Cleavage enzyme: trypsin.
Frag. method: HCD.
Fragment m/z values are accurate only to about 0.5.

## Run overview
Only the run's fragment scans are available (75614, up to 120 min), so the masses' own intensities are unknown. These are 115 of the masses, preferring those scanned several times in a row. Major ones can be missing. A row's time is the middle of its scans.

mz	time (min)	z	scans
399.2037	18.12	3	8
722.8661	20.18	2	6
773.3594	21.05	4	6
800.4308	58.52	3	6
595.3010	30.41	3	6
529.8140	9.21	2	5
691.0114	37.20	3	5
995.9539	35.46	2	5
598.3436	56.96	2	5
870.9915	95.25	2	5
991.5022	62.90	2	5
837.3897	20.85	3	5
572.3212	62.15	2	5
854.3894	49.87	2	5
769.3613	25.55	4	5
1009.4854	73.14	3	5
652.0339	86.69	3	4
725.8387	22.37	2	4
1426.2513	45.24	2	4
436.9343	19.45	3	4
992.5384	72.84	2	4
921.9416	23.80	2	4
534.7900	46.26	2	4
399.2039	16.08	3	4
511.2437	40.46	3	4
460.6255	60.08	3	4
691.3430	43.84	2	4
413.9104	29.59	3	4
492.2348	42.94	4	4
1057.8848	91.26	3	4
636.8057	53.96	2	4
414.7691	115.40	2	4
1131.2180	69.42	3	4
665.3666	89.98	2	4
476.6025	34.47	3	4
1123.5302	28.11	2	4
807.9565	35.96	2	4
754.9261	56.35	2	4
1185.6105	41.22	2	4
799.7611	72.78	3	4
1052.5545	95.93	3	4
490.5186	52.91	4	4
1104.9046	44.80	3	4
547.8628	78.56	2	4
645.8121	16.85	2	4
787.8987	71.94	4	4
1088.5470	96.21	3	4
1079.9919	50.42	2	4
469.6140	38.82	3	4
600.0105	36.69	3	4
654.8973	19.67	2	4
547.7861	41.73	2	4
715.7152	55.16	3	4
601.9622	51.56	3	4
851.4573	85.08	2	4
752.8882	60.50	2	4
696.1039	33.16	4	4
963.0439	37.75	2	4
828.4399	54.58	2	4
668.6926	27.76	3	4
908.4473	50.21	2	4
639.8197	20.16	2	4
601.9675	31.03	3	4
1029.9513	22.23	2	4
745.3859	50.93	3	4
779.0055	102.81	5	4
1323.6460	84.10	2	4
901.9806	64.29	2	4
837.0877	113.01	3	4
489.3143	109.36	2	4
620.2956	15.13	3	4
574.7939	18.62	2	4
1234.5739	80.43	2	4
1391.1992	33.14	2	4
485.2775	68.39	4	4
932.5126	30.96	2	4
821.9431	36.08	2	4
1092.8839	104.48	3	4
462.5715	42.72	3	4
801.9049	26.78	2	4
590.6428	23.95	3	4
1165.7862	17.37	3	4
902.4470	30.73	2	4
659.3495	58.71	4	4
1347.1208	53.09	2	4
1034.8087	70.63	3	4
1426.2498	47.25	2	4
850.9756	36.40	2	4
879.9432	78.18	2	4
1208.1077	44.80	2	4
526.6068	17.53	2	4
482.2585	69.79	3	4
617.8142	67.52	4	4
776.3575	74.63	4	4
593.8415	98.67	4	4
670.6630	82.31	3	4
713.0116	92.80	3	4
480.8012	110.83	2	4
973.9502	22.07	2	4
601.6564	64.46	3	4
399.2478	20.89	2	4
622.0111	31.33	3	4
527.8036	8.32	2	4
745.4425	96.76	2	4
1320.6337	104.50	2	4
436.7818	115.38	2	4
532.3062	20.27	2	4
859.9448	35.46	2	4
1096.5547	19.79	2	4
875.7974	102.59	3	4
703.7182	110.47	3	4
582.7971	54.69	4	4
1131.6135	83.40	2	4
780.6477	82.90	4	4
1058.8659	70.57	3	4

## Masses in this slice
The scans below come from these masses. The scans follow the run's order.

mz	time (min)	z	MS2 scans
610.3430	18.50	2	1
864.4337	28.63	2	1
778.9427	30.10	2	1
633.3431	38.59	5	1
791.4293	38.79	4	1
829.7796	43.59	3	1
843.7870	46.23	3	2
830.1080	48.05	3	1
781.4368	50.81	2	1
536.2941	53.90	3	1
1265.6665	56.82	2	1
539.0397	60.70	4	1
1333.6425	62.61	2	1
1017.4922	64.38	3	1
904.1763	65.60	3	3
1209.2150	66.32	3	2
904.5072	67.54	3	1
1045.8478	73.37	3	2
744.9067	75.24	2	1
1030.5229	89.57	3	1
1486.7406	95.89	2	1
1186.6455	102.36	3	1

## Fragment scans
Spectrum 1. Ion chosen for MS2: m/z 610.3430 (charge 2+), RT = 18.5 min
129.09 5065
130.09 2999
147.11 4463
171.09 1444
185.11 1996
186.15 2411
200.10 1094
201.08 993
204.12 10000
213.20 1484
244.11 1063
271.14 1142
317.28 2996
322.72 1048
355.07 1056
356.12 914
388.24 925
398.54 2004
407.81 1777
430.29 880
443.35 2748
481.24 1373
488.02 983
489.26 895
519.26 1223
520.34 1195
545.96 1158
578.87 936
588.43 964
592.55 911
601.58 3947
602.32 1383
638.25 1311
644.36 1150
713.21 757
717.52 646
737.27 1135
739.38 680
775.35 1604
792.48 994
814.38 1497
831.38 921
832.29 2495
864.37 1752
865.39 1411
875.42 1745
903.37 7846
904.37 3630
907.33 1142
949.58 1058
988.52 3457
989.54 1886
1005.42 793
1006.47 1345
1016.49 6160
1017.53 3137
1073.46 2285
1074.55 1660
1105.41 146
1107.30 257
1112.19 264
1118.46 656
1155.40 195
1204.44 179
Ion assignments: 147.11 -> y1+ +K; 204.12 -> y2+ +G; 317.28 -> y3+ +I; 388.24 -> y4+ +A; 489.26 -> y5+ +T; 739.38 -> y7+ +YS; 949.58 -> y9+ +PL; 271.14 -> b2+ +RN; 481.24 -> b4+ +PL; 644.36 -> b5+ +Y; 322.72 -> b5++; 832.29 -> b7+ +ST; 903.37 -> b8+ +A; 1016.49 -> b9+ +I; 1073.46 -> b10+ +G; 186.15 -> y2-H2O+; 713.21 -> b6-H2O+; 814.38 -> b7-H2O+; 129.09 -> a1+; 875.42 -> a8+; 988.52 -> a9+; 601.58 -> p-H2O++; 904.37 -> b8+ M+1; 1017.53 -> b9+ M+1; 1074.55 -> b10+ M+1
Peptide matches:
  RNPLYSTAIGK (0.99)

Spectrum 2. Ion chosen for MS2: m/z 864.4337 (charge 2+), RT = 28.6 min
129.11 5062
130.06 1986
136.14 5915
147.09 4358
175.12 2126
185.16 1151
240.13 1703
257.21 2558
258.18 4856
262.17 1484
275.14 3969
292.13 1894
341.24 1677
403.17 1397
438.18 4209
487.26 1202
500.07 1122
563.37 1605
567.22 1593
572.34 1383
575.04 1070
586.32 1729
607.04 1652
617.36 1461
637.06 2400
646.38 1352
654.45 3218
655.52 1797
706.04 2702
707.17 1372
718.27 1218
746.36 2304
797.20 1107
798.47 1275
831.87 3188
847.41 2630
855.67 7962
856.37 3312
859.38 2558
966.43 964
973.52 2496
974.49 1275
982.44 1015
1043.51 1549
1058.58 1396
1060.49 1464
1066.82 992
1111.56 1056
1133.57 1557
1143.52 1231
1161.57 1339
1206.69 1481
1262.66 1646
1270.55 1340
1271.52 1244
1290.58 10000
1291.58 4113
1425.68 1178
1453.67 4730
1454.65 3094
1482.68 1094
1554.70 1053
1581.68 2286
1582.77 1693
Ion assignments: 147.09 -> y1+ +K; 275.14 -> y2+ +Q; 438.18 -> y3+ +Y; 567.22 -> y4+ +E; 982.44 -> y8+; 1111.56 -> y9+ +E; 185.16 -> b2+ +LA; 341.24 -> b3+ +R; 617.36 -> b5+ +FE; 746.36 -> b6+ +E; 859.38 -> b7+ +L; 973.52 -> b8+ +N; 487.26 -> b8++; 1060.49 -> b9+ +S; 1161.57 -> b10+ +T; 1290.58 -> b11+ +E; 1453.67 -> b12+ +Y; 1581.68 -> b13+ +Q; 129.11 -> y1-H2O+; 257.21 -> y2-H2O+; 1043.51 -> b9-NH3+; 1143.52 -> b10-H2O+; 1133.57 -> a10+; 1425.68 -> a12+; 718.27 -> a6+ or b12-H2O++; 855.67 -> p-H2O++; 856.37 -> p-NH3++; 136.14 -> immonium Y; 974.49 -> b8+ M+1; 1291.58 -> b11+ M+1; 1454.65 -> b12+ M+1; 1582.77 -> b13+ M+1
Peptide matches:
  LARFEELNSTEYQK (0.99)

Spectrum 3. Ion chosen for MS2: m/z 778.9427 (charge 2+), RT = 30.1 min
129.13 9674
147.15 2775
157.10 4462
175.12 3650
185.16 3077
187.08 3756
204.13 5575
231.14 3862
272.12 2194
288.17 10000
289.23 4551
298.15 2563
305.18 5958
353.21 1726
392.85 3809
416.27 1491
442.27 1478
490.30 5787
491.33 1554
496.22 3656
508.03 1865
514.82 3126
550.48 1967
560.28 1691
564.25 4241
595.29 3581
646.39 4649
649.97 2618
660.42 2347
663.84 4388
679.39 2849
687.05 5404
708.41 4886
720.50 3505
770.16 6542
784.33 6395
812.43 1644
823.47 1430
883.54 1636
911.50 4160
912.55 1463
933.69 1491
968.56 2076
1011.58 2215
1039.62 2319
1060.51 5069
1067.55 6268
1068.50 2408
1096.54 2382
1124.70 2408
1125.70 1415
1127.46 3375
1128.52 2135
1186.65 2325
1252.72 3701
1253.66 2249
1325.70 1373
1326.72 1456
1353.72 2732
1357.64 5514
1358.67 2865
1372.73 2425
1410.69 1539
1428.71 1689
Ion assignments: 147.15 -> y1+ +K; 204.13 -> y2+ +G; 305.18 -> y3+ +T; 490.30 -> y5+ +GQ; 646.39 -> y7+ +GV; 508.03 -> y10++ +RIV; 1186.65 -> y12+ +GD; 1372.73 -> y14+ +SV; 687.05 -> y14++; 185.16 -> b2+ +AI; 272.12 -> b3+ +S; 812.43 -> b8+; 911.50 -> b9+ +V; 968.56 -> b10+ +G; 1067.55 -> b11+ +V; 1124.70 -> b12+ +G; 1252.72 -> b13+ +Q; 1353.72 -> b14+ +T; 1410.69 -> b15+ +G; 129.13 -> y1-H2O+; 288.17 -> y3-NH3+; 416.27 -> y4-NH3+; 353.21 -> b4-H2O+; 157.10 -> a2+; 883.54 -> a9+; 1039.62 -> a11+; 770.16 -> p-H2O++; 491.33 -> y5+ M+1; 912.55 -> b9+ M+1; 1068.50 -> b11+ M+1; 1125.70 -> b12+ M+1; 1253.66 -> b13+ M+1
Peptide matches:
  AISVGDRIVGVGQTGK (0.99)

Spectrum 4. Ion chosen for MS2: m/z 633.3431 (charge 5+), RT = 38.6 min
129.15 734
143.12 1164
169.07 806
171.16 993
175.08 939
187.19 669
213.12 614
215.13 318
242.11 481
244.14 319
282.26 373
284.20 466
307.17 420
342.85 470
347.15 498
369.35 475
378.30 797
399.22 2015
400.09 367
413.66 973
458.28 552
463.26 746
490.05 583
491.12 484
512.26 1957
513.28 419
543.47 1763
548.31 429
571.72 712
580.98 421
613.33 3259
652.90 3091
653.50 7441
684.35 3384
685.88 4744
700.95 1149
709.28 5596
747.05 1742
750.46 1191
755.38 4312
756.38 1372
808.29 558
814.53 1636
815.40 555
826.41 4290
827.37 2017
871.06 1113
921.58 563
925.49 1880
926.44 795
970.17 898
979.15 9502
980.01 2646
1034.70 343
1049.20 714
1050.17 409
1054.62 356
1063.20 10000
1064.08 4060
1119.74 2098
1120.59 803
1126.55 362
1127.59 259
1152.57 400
Ion assignments: 175.08 -> y1+ +R; 399.22 -> y3+ +SH; 512.26 -> y4+ +L; 613.33 -> y5+ +T; 307.17 -> y5++; 684.35 -> y6+ +A; 342.85 -> y6++; 755.38 -> y7+ +A; 378.30 -> y7++; 826.41 -> y8+ +A; 413.66 -> y8++; 925.49 -> y9+ +V; 463.26 -> y9++; 171.16 -> b2+ +GL; 1126.55 -> b9+; 700.95 -> b11++ +HH; 750.46 -> b12++ +V; 814.53 -> b13++ +Q; 871.06 -> b14++ +I; 921.58 -> b15++ +T; 979.15 -> b16++ +D; 652.90 -> b16+++; 1063.20 -> b18++ +PA; 709.28 -> b18+++; 1119.74 -> b19++ +I; 747.05 -> b19+++; 970.17 -> b16-H2O++; 143.12 -> a2+; 400.09 -> y3+ M+1; 513.28 -> y4+ M+1; 756.38 -> y7+ M+1; 827.37 -> y8+ M+1; 926.44 -> y9+ M+1; 1127.59 -> b9+ M+1
Peptide matches:
  GLKERYELHHHVQITDPAIVAAATLSHR (0.99)

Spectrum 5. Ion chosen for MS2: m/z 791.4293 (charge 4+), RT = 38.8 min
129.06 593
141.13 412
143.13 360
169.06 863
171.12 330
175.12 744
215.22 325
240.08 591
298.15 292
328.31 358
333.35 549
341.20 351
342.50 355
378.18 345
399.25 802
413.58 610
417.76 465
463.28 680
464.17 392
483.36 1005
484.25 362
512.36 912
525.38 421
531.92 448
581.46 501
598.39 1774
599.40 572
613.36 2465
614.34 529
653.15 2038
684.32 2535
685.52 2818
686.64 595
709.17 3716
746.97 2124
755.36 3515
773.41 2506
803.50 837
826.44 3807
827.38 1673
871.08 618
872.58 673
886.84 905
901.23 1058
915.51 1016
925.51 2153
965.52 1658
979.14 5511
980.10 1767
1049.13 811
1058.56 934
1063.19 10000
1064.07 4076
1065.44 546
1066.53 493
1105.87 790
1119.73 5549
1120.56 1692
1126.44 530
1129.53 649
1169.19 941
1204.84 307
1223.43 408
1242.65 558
Same neutral mass as scan 4, in a different charge state and at about the same time. Shared peaks include that scan's y4+, y5+, y6+, y7+, y7++, y8+, y9+ and y9++.
Ion assignments: 175.12 -> y1+ +R; 399.25 -> y3+ +SH; 512.36 -> y4+ +L; 613.36 -> y5+ +T; 684.32 -> y6+ +A; 755.36 -> y7+ +A; 378.18 -> y7++; 826.44 -> y8+ +A; 925.51 -> y9+ +V; 463.28 -> y9++; 171.12 -> b2+ +GL; 1126.44 -> b9+; 871.08 -> b14++; 979.14 -> b16++ +TD; 653.15 -> b16+++; 685.52 -> b17+++ +P; 1063.19 -> b18++ +A; 709.17 -> b18+++; 1119.73 -> b19++ +I; 746.97 -> b19+++; 1169.19 -> b20++ +V; 1204.84 -> b21++ +A; 803.50 -> b21+++; 143.13 -> a2+; 614.34 -> y5+ M+1; 827.38 -> y8+ M+1
Peptide matches:
  GLKERYELHHHVQITDPAIVAAATLSHR (0.99)

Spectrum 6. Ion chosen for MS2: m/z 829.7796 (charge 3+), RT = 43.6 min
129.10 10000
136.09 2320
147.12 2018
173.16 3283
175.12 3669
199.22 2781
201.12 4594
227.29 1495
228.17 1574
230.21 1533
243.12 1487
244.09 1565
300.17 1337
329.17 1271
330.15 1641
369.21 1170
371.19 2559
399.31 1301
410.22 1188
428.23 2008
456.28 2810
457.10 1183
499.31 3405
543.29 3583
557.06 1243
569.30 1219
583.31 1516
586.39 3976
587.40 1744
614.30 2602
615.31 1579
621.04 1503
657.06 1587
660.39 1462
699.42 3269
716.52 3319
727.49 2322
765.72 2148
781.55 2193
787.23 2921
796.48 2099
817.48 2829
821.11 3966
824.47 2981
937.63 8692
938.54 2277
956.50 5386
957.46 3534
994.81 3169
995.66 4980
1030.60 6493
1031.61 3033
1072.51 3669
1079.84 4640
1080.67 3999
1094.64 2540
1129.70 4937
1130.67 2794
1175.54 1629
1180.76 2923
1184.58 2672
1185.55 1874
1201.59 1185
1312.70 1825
Ion assignments: 175.12 -> y1+ +R; 586.39 -> y5+; 699.42 -> y6+ +I; 956.50 -> y8+ +QE; 1184.58 -> y10+ +EV; 1312.70 -> y11+ +K; 657.06 -> y11++; 937.63 -> y17++; 1030.60 -> y19++ +AD; 1079.84 -> y20++ +V; 1129.70 -> y21++ +V; 787.23 -> y22+++ +T; 230.21 -> b2+ +KT; 329.17 -> b3+ +V; 428.23 -> b4+ +V; 614.30 -> b6+ +AD; 1175.54 -> b12+; 569.30 -> y5-NH3+; 410.22 -> b4-H2O+; 499.31 -> y4+ or b5+; 994.81 -> y18++ or b19++; 136.09 -> immonium Y; 587.40 -> y5+ M+1; 957.46 -> y8+ M+1; 1185.55 -> y10+ M+1
Peptide matches:
  KTVVADGVGQGYKEVQEISPNLR (0.99)

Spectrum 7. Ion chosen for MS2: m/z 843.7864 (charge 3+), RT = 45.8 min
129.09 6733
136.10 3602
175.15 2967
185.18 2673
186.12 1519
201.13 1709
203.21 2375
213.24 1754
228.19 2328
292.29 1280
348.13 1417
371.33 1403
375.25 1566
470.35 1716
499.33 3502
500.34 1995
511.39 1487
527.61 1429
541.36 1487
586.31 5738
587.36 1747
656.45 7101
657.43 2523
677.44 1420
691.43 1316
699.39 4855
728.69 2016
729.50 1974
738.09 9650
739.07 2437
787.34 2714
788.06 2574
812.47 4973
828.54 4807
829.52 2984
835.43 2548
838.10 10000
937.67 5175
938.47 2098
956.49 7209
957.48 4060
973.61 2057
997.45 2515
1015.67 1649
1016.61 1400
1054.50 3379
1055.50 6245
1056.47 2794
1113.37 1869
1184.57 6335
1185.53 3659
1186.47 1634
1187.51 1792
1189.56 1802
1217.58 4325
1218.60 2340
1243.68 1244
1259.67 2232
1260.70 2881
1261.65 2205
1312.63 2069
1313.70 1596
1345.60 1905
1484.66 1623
Ion assignments: none
Peptide matches: not identified

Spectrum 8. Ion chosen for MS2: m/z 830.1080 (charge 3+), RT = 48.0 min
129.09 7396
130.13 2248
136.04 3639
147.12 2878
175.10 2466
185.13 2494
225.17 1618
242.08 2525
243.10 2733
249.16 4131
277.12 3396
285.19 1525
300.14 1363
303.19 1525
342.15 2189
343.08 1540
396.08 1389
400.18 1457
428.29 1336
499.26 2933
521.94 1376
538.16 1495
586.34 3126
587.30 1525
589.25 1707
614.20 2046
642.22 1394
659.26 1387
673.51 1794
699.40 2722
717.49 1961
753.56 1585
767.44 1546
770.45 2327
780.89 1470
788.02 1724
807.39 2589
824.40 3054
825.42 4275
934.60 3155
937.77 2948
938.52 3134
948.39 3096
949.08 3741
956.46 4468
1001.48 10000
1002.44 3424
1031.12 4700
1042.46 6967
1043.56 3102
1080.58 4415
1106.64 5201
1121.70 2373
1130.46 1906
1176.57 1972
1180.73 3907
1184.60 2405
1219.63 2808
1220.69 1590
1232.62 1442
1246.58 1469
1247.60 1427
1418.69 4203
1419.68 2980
Compared with scan 6, this peptide measures about 0.99 Da heavier. Shared peaks include scan 6's b4+, b6+, y1+, y5+, y6+, y10+ and y17++.
Ion assignments: 175.10 -> y1+ +R; 586.34 -> y5+; 699.40 -> y6+ +I; 1184.60 -> y10+; 937.77 -> y17++; 1031.12 -> y19++ +AD; 1080.58 -> y20++ +V; 1130.46 -> y21++ +V; 1180.73 -> y22++ +T; 428.29 -> b4+; 614.20 -> b6+ +AD; 770.45 -> b8+ +GV; 1176.57 -> b12+; 589.25 -> b12++; 717.49 -> b14++ +KE; 499.26 -> y4+ or b5+; 956.46 -> y8+ or b10+; 824.40 -> p-H2O+++; 136.04 -> immonium Y; 587.30 -> y5+ M+1
Peptide matches:
  KTVVADGVGQ[+0.9840]GYKEVQEISPNLR (0.75)
  something unlisted (0.25)

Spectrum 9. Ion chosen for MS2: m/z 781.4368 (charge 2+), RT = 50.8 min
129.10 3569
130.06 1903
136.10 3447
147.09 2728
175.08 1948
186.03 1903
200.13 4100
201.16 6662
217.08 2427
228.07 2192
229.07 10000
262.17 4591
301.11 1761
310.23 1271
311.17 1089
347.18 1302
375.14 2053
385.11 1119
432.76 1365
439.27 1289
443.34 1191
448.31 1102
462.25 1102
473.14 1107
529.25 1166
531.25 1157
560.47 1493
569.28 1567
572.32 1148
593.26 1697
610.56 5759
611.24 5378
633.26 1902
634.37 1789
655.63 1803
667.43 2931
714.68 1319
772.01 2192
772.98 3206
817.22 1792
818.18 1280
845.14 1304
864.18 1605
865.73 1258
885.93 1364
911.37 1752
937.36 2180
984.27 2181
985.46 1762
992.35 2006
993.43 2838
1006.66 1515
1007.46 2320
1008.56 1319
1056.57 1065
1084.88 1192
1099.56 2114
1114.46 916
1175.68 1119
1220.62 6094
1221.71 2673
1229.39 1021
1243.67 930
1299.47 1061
Ion assignments: none
Peptide matches: no peptide assigned

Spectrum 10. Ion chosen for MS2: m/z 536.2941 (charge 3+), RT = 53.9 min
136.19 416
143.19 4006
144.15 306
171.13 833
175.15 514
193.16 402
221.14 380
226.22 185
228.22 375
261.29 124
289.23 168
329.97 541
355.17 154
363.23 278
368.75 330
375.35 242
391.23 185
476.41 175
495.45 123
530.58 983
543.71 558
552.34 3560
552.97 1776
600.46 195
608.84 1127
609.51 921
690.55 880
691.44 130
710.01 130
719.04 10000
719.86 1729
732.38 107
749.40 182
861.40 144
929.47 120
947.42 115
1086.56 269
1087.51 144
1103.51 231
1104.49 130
Ion assignments: 175.15 -> y1+ +R; 375.35 -> y6++; 1103.51 -> y9+ +PQE; 552.34 -> y9++; 368.75 -> y9+++; 608.84 -> y10++ +L; 690.55 -> y11++ +Y; 719.04 -> y12++ +G; 171.13 -> b2+ +GI; 228.22 -> b3+ +G; 929.47 -> b9+; 1086.56 -> y9-NH3+; 143.19 -> a2+; 530.58 -> p-H2O+++; 136.19 -> immonium Y; 1087.51 -> y9-NH3+ M+1; 1104.49 -> y9+ M+1
Peptide matches:
  GIGYLPQEASIFRR (0.99)

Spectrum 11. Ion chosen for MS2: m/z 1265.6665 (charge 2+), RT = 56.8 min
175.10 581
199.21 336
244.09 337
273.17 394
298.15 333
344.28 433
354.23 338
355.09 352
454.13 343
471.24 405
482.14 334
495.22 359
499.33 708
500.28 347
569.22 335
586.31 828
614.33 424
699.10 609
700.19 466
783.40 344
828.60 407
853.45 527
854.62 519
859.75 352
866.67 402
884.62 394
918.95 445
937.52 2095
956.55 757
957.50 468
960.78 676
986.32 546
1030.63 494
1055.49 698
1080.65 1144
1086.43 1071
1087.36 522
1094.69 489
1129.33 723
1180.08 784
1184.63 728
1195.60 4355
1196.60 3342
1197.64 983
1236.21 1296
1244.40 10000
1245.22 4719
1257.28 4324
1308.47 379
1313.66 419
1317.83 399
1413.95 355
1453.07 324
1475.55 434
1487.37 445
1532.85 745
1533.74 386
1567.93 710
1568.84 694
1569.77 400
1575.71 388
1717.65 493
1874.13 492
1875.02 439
Relative to scan 6, this peptide measures about 43.00 Da heavier. Recurring here: scan 6's y1+, y5+, y8+, y10+, y17++ and y19++. Shifted by that mass: that scan's b2+ to 273.17, b4+ to 471.24.
Ion assignments: 175.10 -> y1+ +R; 499.33 -> y4+ +PNL; 586.31 -> y5+ +S; 828.60 -> y7+ +EI; 956.55 -> y8+ +Q; 1184.63 -> y10+ +EV; 1532.85 -> y13+ +GYK; 1874.13 -> y17+; 937.52 -> y17++; 1030.63 -> y19++ +AD; 1180.08 -> y22++ +TVV; 273.17 -> b2+ +K[+43.0058]T; 471.24 -> b4+ +VV; 482.14 -> y4-NH3+; 569.22 -> y5-NH3+; 354.23 -> b3-H2O+; 355.09 -> b3-NH3+; 454.13 -> b4-NH3+; 853.45 -> b9-NH3+; 344.28 -> a3+; 957.50 -> y8+ M+1; 1533.74 -> y13+ M+1; 1875.02 -> y17+ M+1
Peptide matches:
  K[+43.0058]TVVADGVGQGYKEVQEISPNLR (0.85)
  [+43.0058]-KTVVADGVGQGYKEVQEISPNLR (0.05)
The doubt is over which residue is modified.

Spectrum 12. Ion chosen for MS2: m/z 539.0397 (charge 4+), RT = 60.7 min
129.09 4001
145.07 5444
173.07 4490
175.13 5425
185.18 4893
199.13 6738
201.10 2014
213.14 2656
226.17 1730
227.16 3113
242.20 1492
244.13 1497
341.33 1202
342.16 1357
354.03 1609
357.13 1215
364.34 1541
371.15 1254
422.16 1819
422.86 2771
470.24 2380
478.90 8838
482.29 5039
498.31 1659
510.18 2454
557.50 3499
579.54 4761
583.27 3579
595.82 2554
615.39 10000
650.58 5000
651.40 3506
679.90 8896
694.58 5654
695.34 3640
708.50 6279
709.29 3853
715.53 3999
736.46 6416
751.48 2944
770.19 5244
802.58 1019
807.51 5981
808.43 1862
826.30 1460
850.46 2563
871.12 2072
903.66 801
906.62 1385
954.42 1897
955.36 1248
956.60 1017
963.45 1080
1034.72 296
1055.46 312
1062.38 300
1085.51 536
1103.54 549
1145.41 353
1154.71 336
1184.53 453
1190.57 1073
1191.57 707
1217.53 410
Ion assignments: 175.13 -> y1+ +R; 422.16 -> y6++; 478.90 -> y7++ +I; 579.54 -> y9++ +SD; 615.39 -> y10++ +A; 679.90 -> y11++ +E; 736.46 -> y12++ +L; 850.46 -> y14++ +EV; 213.14 -> b2+ +IV; 498.31 -> b9++; 826.30 -> y6-NH3+; 185.18 -> a2+; 583.27 -> y4+ or b5+
Peptide matches:
  IVIQEVLEASDIPYRHDR (0.99)

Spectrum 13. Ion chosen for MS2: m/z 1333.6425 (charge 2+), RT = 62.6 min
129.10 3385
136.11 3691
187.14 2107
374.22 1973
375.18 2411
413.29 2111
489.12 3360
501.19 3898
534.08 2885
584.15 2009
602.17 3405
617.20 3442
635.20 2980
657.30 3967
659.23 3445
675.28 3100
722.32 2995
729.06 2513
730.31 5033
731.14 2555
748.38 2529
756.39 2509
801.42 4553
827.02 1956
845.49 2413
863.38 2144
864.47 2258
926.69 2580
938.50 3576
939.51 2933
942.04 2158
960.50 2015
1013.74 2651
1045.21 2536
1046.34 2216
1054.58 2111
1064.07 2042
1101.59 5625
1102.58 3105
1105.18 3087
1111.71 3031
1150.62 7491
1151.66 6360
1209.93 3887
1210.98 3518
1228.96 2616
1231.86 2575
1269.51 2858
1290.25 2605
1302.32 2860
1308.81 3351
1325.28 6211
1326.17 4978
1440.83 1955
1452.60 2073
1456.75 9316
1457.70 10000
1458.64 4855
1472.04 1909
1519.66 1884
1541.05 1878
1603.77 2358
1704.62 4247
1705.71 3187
Ion assignments: 374.22 -> y3+ +K[+42.0106]GK; 801.42 -> y7+; 938.50 -> y8+ +H; 1101.59 -> y9+ +Y; 1456.75 -> y12+ +PEE; 729.06 -> y12++; 1603.77 -> y13+ +F; 1269.51 -> y21++; 129.10 -> b2+ +AG; 534.08 -> b5+ +EEF; 635.20 -> b6+ +T; 748.38 -> b7+ +I; 863.38 -> b8+ +D; 187.14 -> y2-NH3+; 617.20 -> b6-H2O+; 845.49 -> b8-H2O+; 730.31 -> b7-H2O+ or y6+; 136.11 -> immonium Y; 1102.58 -> y9+ M+1; 1457.70 -> y12+ M+1
Peptide matches:
  AGEEFTIDVTFPEEYHAENLK[+42.0106]GK (0.85)
  something unlisted (0.15)

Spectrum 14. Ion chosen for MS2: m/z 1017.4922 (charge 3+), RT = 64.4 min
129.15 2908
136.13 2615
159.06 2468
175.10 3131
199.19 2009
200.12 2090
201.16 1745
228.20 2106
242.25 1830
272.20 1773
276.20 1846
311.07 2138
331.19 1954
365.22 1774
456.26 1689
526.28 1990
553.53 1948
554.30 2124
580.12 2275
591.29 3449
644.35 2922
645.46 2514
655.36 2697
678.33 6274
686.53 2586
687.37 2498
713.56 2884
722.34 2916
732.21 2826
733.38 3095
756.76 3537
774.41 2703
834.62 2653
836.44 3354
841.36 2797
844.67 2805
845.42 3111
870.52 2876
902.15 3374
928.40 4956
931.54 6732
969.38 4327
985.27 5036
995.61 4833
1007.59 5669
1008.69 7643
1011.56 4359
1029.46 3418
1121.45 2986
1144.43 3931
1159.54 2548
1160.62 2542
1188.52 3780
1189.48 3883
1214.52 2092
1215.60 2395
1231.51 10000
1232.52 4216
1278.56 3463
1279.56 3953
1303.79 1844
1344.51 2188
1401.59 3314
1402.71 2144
Ion assignments: 175.10 -> y1+ +R; 276.20 -> y2+ +T; 591.29 -> y5+ +GSK[+43.0058]; 678.33 -> y6+ +S; 841.36 -> y7+ +Y; 928.40 -> y8+ +S; 1029.46 -> y9+ +T; 1144.43 -> y10+ +D; 1231.51 -> y11+ +S; 1344.51 -> y12+ +I; 1401.59 -> y13+ +G; 554.30 -> y16+++ +AST; 995.61 -> y19++ +DLT; 200.12 -> b2+ +QA; 1214.52 -> y11-NH3+; 311.07 -> b3-NH3+; 732.21 -> b7-H2O+; 1159.54 -> b11-NH3+; 722.34 -> a7+ or b14-H2O++; 136.13 -> immonium Y; 1232.52 -> y11+ M+1; 1402.71 -> y13+ M+1
Peptide matches:
  QAQDGHLPTLDLTASTGISDTSYSGSK[+43.0058]TR (0.90)

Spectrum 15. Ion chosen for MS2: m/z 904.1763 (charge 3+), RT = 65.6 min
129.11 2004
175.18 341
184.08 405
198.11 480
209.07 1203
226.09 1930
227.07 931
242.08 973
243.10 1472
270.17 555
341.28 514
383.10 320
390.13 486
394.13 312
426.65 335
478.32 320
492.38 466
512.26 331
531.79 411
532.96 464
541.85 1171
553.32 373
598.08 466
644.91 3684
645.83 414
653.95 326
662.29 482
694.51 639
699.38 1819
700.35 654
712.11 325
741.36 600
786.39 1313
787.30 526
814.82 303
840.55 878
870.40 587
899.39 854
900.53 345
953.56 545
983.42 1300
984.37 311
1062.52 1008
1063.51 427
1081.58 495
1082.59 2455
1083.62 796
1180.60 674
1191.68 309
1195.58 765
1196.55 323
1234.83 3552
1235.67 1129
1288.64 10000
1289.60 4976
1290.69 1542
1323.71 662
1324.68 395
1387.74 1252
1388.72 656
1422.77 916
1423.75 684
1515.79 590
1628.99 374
Ion assignments: 175.18 -> y1+ +R; 209.07 -> y3++ +KI; 699.38 -> y6+ +PGE; 786.39 -> y7+ +S; 899.39 -> y8+ +L; 1062.52 -> y9+ +Y; 531.79 -> y9++; 1191.68 -> y10+ +E; 1288.64 -> y11+ +P; 644.91 -> y11++; 1387.74 -> y12+ +V; 694.51 -> y12++; 1515.79 -> y13+ +Q; 1628.99 -> y14+ +I; 814.82 -> y14++; 1234.83 -> y23++; 243.10 -> b2+ +NK; 512.26 -> b5+ +PAT; 870.40 -> b9+; 983.42 -> b10+ +L; 492.38 -> b10++; 1082.59 -> b11+ +V; 541.85 -> b11++; 1195.58 -> b12+ +I; 1323.71 -> b13+ +Q; 662.29 -> b13++; 1422.77 -> b14+ +V; 712.11 -> b14++; 270.17 -> y2-H2O+; 226.09 -> b2-NH3+; 394.13 -> b4-NH3+; 700.35 -> y6+ M+1; 787.30 -> y7+ M+1; 900.53 -> y8+ M+1; 984.37 -> b10+ M+1; 1063.51 -> y9+ M+1; 1196.55 -> b12+ M+1; 1289.60 -> y11+ M+1; 1324.68 -> b13+ M+1; 1388.72 -> y12+ M+1; 1423.75 -> b14+ M+1
Peptide matches:
  NKPATLSTGLVIQVPEYLSPGEKIR (0.99)

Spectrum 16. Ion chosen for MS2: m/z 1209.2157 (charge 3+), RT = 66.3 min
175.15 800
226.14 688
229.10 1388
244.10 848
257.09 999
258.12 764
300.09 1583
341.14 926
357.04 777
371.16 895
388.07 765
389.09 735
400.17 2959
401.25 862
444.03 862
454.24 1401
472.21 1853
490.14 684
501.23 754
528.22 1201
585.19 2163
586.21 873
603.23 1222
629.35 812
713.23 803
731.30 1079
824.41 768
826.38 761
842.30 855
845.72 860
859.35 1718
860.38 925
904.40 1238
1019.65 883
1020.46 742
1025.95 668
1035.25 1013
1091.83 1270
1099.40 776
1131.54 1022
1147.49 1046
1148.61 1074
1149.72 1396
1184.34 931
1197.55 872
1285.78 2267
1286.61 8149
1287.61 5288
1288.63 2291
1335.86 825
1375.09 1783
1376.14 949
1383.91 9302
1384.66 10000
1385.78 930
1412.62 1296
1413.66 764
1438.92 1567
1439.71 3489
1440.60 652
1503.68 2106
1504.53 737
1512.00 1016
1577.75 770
Ion assignments: 175.15 -> y1+ +R; 400.17 -> y3+ +PQ; 528.22 -> y4+ +Q; 629.35 -> y5+ +T; 904.40 -> y7+ +QF; 1147.49 -> y9+ +QD; 1412.62 -> y11+ +QH; 1035.25 -> y16++; 1091.83 -> y17++ +L; 1184.34 -> y19++ +AD; 1285.78 -> y21++ +SD; 1383.91 -> y23++ +PV; 1512.00 -> y25++ +QQ; 229.10 -> b2+ +LD; 300.09 -> b3+ +A; 371.16 -> b4+ +A; 472.21 -> b5+ +T; 603.23 -> b6+ +M; 731.30 -> b7+ +Q; 859.35 -> b8+ +Q; 1025.95 -> y16-H2O++; 454.24 -> b5-H2O+; 585.19 -> b6-H2O+; 842.30 -> b8-NH3+; 1375.09 -> y23-NH3++ or y23-H2O++; 401.25 -> y3+ M+1; 586.21 -> b6-H2O+ M+1; 860.38 -> b8+ M+1; 1413.66 -> y11+ M+1
Peptide matches:
  LDAATMQQPVSDADLQSYYDQHQDQFTQPQR selected as M+1 (0.75)
  something unlisted (0.25)

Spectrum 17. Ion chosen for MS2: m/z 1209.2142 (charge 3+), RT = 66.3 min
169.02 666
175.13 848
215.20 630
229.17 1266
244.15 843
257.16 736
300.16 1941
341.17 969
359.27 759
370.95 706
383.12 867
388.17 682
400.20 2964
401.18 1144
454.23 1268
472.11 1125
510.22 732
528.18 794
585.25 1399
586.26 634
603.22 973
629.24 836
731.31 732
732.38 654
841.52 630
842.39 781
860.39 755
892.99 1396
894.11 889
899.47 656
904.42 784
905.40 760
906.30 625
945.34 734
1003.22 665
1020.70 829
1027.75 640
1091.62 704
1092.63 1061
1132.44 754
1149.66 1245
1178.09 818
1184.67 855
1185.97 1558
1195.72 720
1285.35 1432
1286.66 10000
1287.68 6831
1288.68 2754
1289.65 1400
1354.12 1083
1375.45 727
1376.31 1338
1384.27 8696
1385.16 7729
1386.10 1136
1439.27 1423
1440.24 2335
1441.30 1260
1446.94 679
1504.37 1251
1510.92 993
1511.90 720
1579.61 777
Ion assignments: 175.13 -> y1+ +R; 400.20 -> y3+ +PQ; 528.18 -> y4+ +Q; 629.24 -> y5+ +T; 1020.70 -> y8+ +DQ[+0.9840]F; 1285.35 -> y10+ +HQ; 1149.66 -> y18++; 1384.27 -> y23++; 229.17 -> b2+ +LD; 300.16 -> b3+ +A; 472.11 -> b5+ +AT; 603.22 -> b6+ +M; 731.31 -> b7+ +Q; 383.12 -> y3-NH3+; 510.22 -> y4-H2O+; 1439.27 -> y24-H2O++; 454.23 -> b5-H2O+; 585.25 -> b6-H2O+; 842.39 -> b8-NH3+; 401.18 -> y3+ M+1; 586.26 -> b6-H2O+ M+1
Peptide matches:
  LDAATMQQPVSDADLQSYYDQHQDQ[+0.9840]FTQPQR (0.65)
  LDAATMQQPVSDADLQSYYDQHQDQFTQPQR selected as M+1 (0.10)
  LDAATMQQPVSDADLQSYYDQHQ[+0.9840]DQFTQPQR (0.05)
  LDAATMQQPVSDADIQSYYDQHQ[+0.9840]DQFTQPQR (0.05)

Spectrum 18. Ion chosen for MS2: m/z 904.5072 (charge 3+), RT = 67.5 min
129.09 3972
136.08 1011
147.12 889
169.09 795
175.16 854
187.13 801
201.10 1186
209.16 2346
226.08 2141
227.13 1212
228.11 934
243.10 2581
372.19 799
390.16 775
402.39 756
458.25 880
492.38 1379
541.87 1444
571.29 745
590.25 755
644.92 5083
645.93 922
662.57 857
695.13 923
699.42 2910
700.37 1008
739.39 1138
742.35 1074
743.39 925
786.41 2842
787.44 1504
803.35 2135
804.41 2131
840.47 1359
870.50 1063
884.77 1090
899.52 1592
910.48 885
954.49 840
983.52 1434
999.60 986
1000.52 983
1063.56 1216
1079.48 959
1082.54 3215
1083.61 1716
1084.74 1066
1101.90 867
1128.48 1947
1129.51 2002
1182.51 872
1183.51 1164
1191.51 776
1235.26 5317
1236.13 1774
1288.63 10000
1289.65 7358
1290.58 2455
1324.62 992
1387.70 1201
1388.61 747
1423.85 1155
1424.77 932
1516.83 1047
Compared with scan 15, this peptide measures about 0.99 Da heavier. Recurring here: scan 15's y6+, y7+, y8+, y10+, y11+, y11++, y12+ and y23++.
Ion assignments: 175.16 -> y1+ +R; 699.42 -> y6+; 786.41 -> y7+ +S; 899.52 -> y8+ +L; 1191.51 -> y10+ +EY; 1288.63 -> y11+ +P; 644.92 -> y11++; 1387.70 -> y12+ +V; 1516.83 -> y13+ +Q[+0.9840]; 1235.26 -> y23++; 243.10 -> b2+ +NK; 870.50 -> b9+; 983.52 -> b10+ +L; 492.38 -> b10++; 1082.54 -> b11+ +V; 541.87 -> b11++; 1324.62 -> b13+ +IQ[+0.9840]; 1423.85 -> b14+ +V; 226.08 -> b2-NH3+; 954.49 -> b18-H2O++; 136.08 -> immonium Y; 700.37 -> y6+ M+1; 787.44 -> y7+ M+1; 1083.61 -> b11+ M+1; 1289.65 -> y11+ M+1; 1388.61 -> y12+ M+1; 1424.77 -> b14+ M+1
Peptide matches:
  NKPATLSTGLVIQ[+0.9840]VPEYLSPGEKIR (0.95)

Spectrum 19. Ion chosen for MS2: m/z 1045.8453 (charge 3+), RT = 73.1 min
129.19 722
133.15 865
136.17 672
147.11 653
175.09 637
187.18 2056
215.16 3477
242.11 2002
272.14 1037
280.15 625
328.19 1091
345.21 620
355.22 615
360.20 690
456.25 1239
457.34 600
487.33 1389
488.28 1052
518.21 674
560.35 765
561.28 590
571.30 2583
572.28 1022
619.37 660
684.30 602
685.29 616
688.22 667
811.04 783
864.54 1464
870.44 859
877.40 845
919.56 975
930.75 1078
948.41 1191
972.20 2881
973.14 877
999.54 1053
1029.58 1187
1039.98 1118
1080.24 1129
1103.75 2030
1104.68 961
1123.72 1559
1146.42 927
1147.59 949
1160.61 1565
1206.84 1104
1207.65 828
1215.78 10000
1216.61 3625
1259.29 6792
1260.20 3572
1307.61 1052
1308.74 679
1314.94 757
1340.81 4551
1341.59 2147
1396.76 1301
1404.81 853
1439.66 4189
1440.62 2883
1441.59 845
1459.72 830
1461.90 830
Ion assignments: 175.09 -> y1+ +R; 560.35 -> y5+; 345.21 -> y6++ +E; 877.40 -> y8+ +ST; 948.41 -> y9+ +A; 1160.61 -> y11+ +IV; 1307.61 -> y12+ +F; 864.54 -> y15++ +PWH; 972.20 -> y17++ +SQ; 1080.24 -> y19++ +TN[+0.9840]; 1123.72 -> y20++ +S; 1215.78 -> y22++ +PS; 811.04 -> y22+++; 1259.29 -> y23++ +S; 1340.81 -> y24++ +Y; 1404.81 -> y25++ +Q; 215.16 -> b2+ +TL; 328.19 -> b3+ +L; 456.25 -> b4+ +Q; 619.37 -> b5+ +Y; 919.56 -> y16-H2O++; 688.22 -> b6-H2O+; 187.18 -> a2+; 1029.58 -> y18++ or y10-H2O+; 1039.98 -> p-H2O+++; 136.17 -> immonium Y; 1308.74 -> y12+ M+1
Peptide matches:
  TLLQYSPSSTN[+0.9840]SQPWHFIVASTEEGKAR (0.70)
  TLLQYSPSSTNSQ[+0.9840]PWHFIVASTEEGKAR (0.15)
  something unlisted (0.15)
The doubt is over which residue is modified.

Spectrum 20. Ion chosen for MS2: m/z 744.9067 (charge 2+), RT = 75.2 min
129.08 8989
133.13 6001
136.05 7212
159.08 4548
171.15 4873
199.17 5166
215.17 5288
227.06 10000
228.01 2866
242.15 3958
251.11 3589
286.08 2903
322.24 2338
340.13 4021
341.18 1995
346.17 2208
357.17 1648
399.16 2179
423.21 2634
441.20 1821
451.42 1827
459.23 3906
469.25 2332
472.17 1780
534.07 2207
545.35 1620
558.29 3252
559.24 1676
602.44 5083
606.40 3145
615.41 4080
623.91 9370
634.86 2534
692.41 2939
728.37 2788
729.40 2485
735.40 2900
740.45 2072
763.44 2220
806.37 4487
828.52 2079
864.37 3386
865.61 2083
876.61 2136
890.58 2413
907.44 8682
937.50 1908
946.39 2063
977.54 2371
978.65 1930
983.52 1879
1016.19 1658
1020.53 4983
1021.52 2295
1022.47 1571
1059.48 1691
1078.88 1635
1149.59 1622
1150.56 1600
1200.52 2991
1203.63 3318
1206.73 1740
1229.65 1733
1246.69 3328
Ion assignments: 346.17 -> y2+ +K[+43.0058]R; 459.23 -> y3+ +I; 606.40 -> y4+ +F; 735.40 -> y5+ +E; 806.37 -> y6+ +A; 907.44 -> y7+ +T; 1020.53 -> y8+ +L; 1149.59 -> y9+ +E; 1246.69 -> y10+ +P; 623.91 -> y10++; 340.13 -> b3+ +ELP; 469.25 -> b4+ +E; 1229.65 -> y10-NH3+; 322.24 -> b3-H2O+; 215.17 -> a2+; 441.20 -> a4+ or y3-H2O+; 1021.52 -> y8+ M+1
Peptide matches:
  ELPELTAEFIK[+43.0058]R (0.90)

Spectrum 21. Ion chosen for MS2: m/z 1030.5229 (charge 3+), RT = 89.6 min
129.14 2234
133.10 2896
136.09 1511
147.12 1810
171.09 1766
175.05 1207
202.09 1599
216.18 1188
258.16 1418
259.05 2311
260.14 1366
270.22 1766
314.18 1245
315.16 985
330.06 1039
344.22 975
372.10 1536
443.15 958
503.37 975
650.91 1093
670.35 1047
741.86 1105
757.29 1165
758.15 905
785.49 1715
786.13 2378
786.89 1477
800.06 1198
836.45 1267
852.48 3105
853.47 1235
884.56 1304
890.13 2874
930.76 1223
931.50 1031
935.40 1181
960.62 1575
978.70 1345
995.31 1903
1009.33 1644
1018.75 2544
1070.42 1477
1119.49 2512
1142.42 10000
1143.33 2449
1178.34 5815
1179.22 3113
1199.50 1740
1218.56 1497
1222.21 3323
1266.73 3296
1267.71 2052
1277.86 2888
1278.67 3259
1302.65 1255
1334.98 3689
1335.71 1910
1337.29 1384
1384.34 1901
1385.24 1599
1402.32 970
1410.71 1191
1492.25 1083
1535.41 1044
Ion assignments: 147.12 -> y1+ +K; 503.37 -> y4+ +DQI; 344.22 -> y6++ +LA; 931.50 -> y8+ +ED; 1119.49 -> y10+ +GM; 1218.56 -> y11+ +V; 1222.21 -> y25++; 1337.29 -> y27++ +TQ[+0.9840]; 1410.71 -> y28++ +F; 171.09 -> b2+ +VA; 270.22 -> b3+ +V; 960.62 -> b10+; 129.14 -> y1-H2O+; 670.35 -> y6-NH3+; 785.49 -> y7-NH3+; 1277.86 -> y26-H2O++; 757.29 -> b8-H2O+; 1142.42 -> b12-H2O+; 1143.33 -> b12-H2O+ M+1
Peptide matches:
  VAVFTQ[+0.9840]GANAEAAKAAGAELVGMEDLADQIK (0.60)
  VAVFTQGAN[+0.9840]AEAAKAAGAELVGMEDLADQIK (0.15)
  VAVFTQGANAEAAKAAGAELVGMEDLADQIK selected as M+1 (0.05)
  something unlisted (0.20)

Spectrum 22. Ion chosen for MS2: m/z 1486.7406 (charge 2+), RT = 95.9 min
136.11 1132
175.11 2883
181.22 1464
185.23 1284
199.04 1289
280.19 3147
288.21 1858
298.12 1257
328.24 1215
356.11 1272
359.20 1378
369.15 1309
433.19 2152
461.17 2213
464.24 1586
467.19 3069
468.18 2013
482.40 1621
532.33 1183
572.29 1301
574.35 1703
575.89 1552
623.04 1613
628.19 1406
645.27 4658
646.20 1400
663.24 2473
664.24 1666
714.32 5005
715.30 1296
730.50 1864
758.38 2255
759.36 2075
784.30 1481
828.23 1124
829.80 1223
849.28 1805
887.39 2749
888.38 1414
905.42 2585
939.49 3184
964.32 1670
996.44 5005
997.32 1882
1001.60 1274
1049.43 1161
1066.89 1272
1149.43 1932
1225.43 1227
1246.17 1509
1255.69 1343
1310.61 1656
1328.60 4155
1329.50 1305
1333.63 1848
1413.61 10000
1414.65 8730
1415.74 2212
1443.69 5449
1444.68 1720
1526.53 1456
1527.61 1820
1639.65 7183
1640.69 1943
Ion assignments: 175.11 -> y1+ +R; 288.21 -> y2+ +I; 359.20 -> y3+ +A; 714.32 -> y6+ +PEE; 939.49 -> y8+ +PQ; 996.44 -> y9+ +G; 1328.60 -> y12+ +GFQ; 1443.69 -> y13+ +D; 1639.65 -> y15+ +PV; 1246.17 -> y22++; 645.27 -> b6+; 758.38 -> b7+ +L; 905.42 -> b8+ +F; 1333.63 -> b12+; 1310.61 -> y12-H2O+; 464.24 -> b5-H2O+; 887.39 -> b8-H2O+; 1413.61 -> b13-NH3+; 136.11 -> immonium Y; 646.20 -> b6+ M+1; 715.30 -> y6+ M+1; 888.38 -> b8-H2O+ M+1; 997.32 -> y9+ M+1; 1329.50 -> y12+ M+1; 1414.65 -> b13-NH3+ M+1; 1444.68 -> y13+ M+1; 1640.69 -> y15+ M+1
Peptide matches:
  AIPTVYLFQN[+0.9840]GQPVDGFQGPQPEEAIR (0.75)
  AIPTVYLFQNGQ[+0.9840]PVDGFQGPQPEEAIR (0.15)
  AIPTVYLFQ[+0.9840]NGQPVDGFQGPQPEEAIR (0.05)
The doubt is over which residue is modified.

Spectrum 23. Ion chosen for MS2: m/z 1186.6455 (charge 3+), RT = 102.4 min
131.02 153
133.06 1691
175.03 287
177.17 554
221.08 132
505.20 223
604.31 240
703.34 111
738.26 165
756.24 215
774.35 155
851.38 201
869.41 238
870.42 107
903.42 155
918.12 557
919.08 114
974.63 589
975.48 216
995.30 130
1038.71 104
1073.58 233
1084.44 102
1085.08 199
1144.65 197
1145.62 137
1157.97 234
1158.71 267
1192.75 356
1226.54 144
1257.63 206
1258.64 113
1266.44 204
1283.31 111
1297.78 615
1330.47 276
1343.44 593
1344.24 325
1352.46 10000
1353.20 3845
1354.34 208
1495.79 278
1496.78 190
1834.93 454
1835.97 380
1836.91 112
Ion assignments: none
Peptide matches: no peptide assigned

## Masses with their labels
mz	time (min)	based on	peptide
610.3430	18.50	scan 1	RNPLYSTAIGK
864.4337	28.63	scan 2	LARFEELNSTEYQK
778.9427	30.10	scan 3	AISVGDRIVGVGQTGK
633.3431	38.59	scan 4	GLKERYELHHHVQITDPAIVAAATLSHR
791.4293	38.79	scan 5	GLKERYELHHHVQITDPAIVAAATLSHR
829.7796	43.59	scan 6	KTVVADGVGQGYKEVQEISPNLR
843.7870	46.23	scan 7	no label
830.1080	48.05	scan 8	KTVVADGVGQ[+0.9840]GYKEVQEISPNLR (uncertain)
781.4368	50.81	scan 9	no label
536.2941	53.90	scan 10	GIGYLPQEASIFRR
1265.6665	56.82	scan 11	K[+43.0058]TVVADGVGQGYKEVQEISPNLR (site uncertain)
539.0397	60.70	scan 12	IVIQEVLEASDIPYRHDR
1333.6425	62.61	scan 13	AGEEFTIDVTFPEEYHAENLK[+42.0106]GK
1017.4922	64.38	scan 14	QAQDGHLPTLDLTASTGISDTSYSGSK[+43.0058]TR
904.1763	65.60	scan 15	NKPATLSTGLVIQVPEYLSPGEKIR
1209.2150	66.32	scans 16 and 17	LDAATMQQPVSDADLQSYYDQHQDQFTQPQR selected as M+1 (uncertain)
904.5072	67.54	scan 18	NKPATLSTGLVIQ[+0.9840]VPEYLSPGEKIR
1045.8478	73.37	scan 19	TLLQYSPSSTN[+0.9840]SQPWHFIVASTEEGKAR (site uncertain)
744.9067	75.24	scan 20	ELPELTAEFIK[+43.0058]R
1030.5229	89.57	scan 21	VAVFTQ[+0.9840]GANAEAAKAAGAELVGMEDLADQIK (modification uncertain)
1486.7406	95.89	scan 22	AIPTVYLFQN[+0.9840]GQPVDGFQGPQPEEAIR (site uncertain)
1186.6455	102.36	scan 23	no label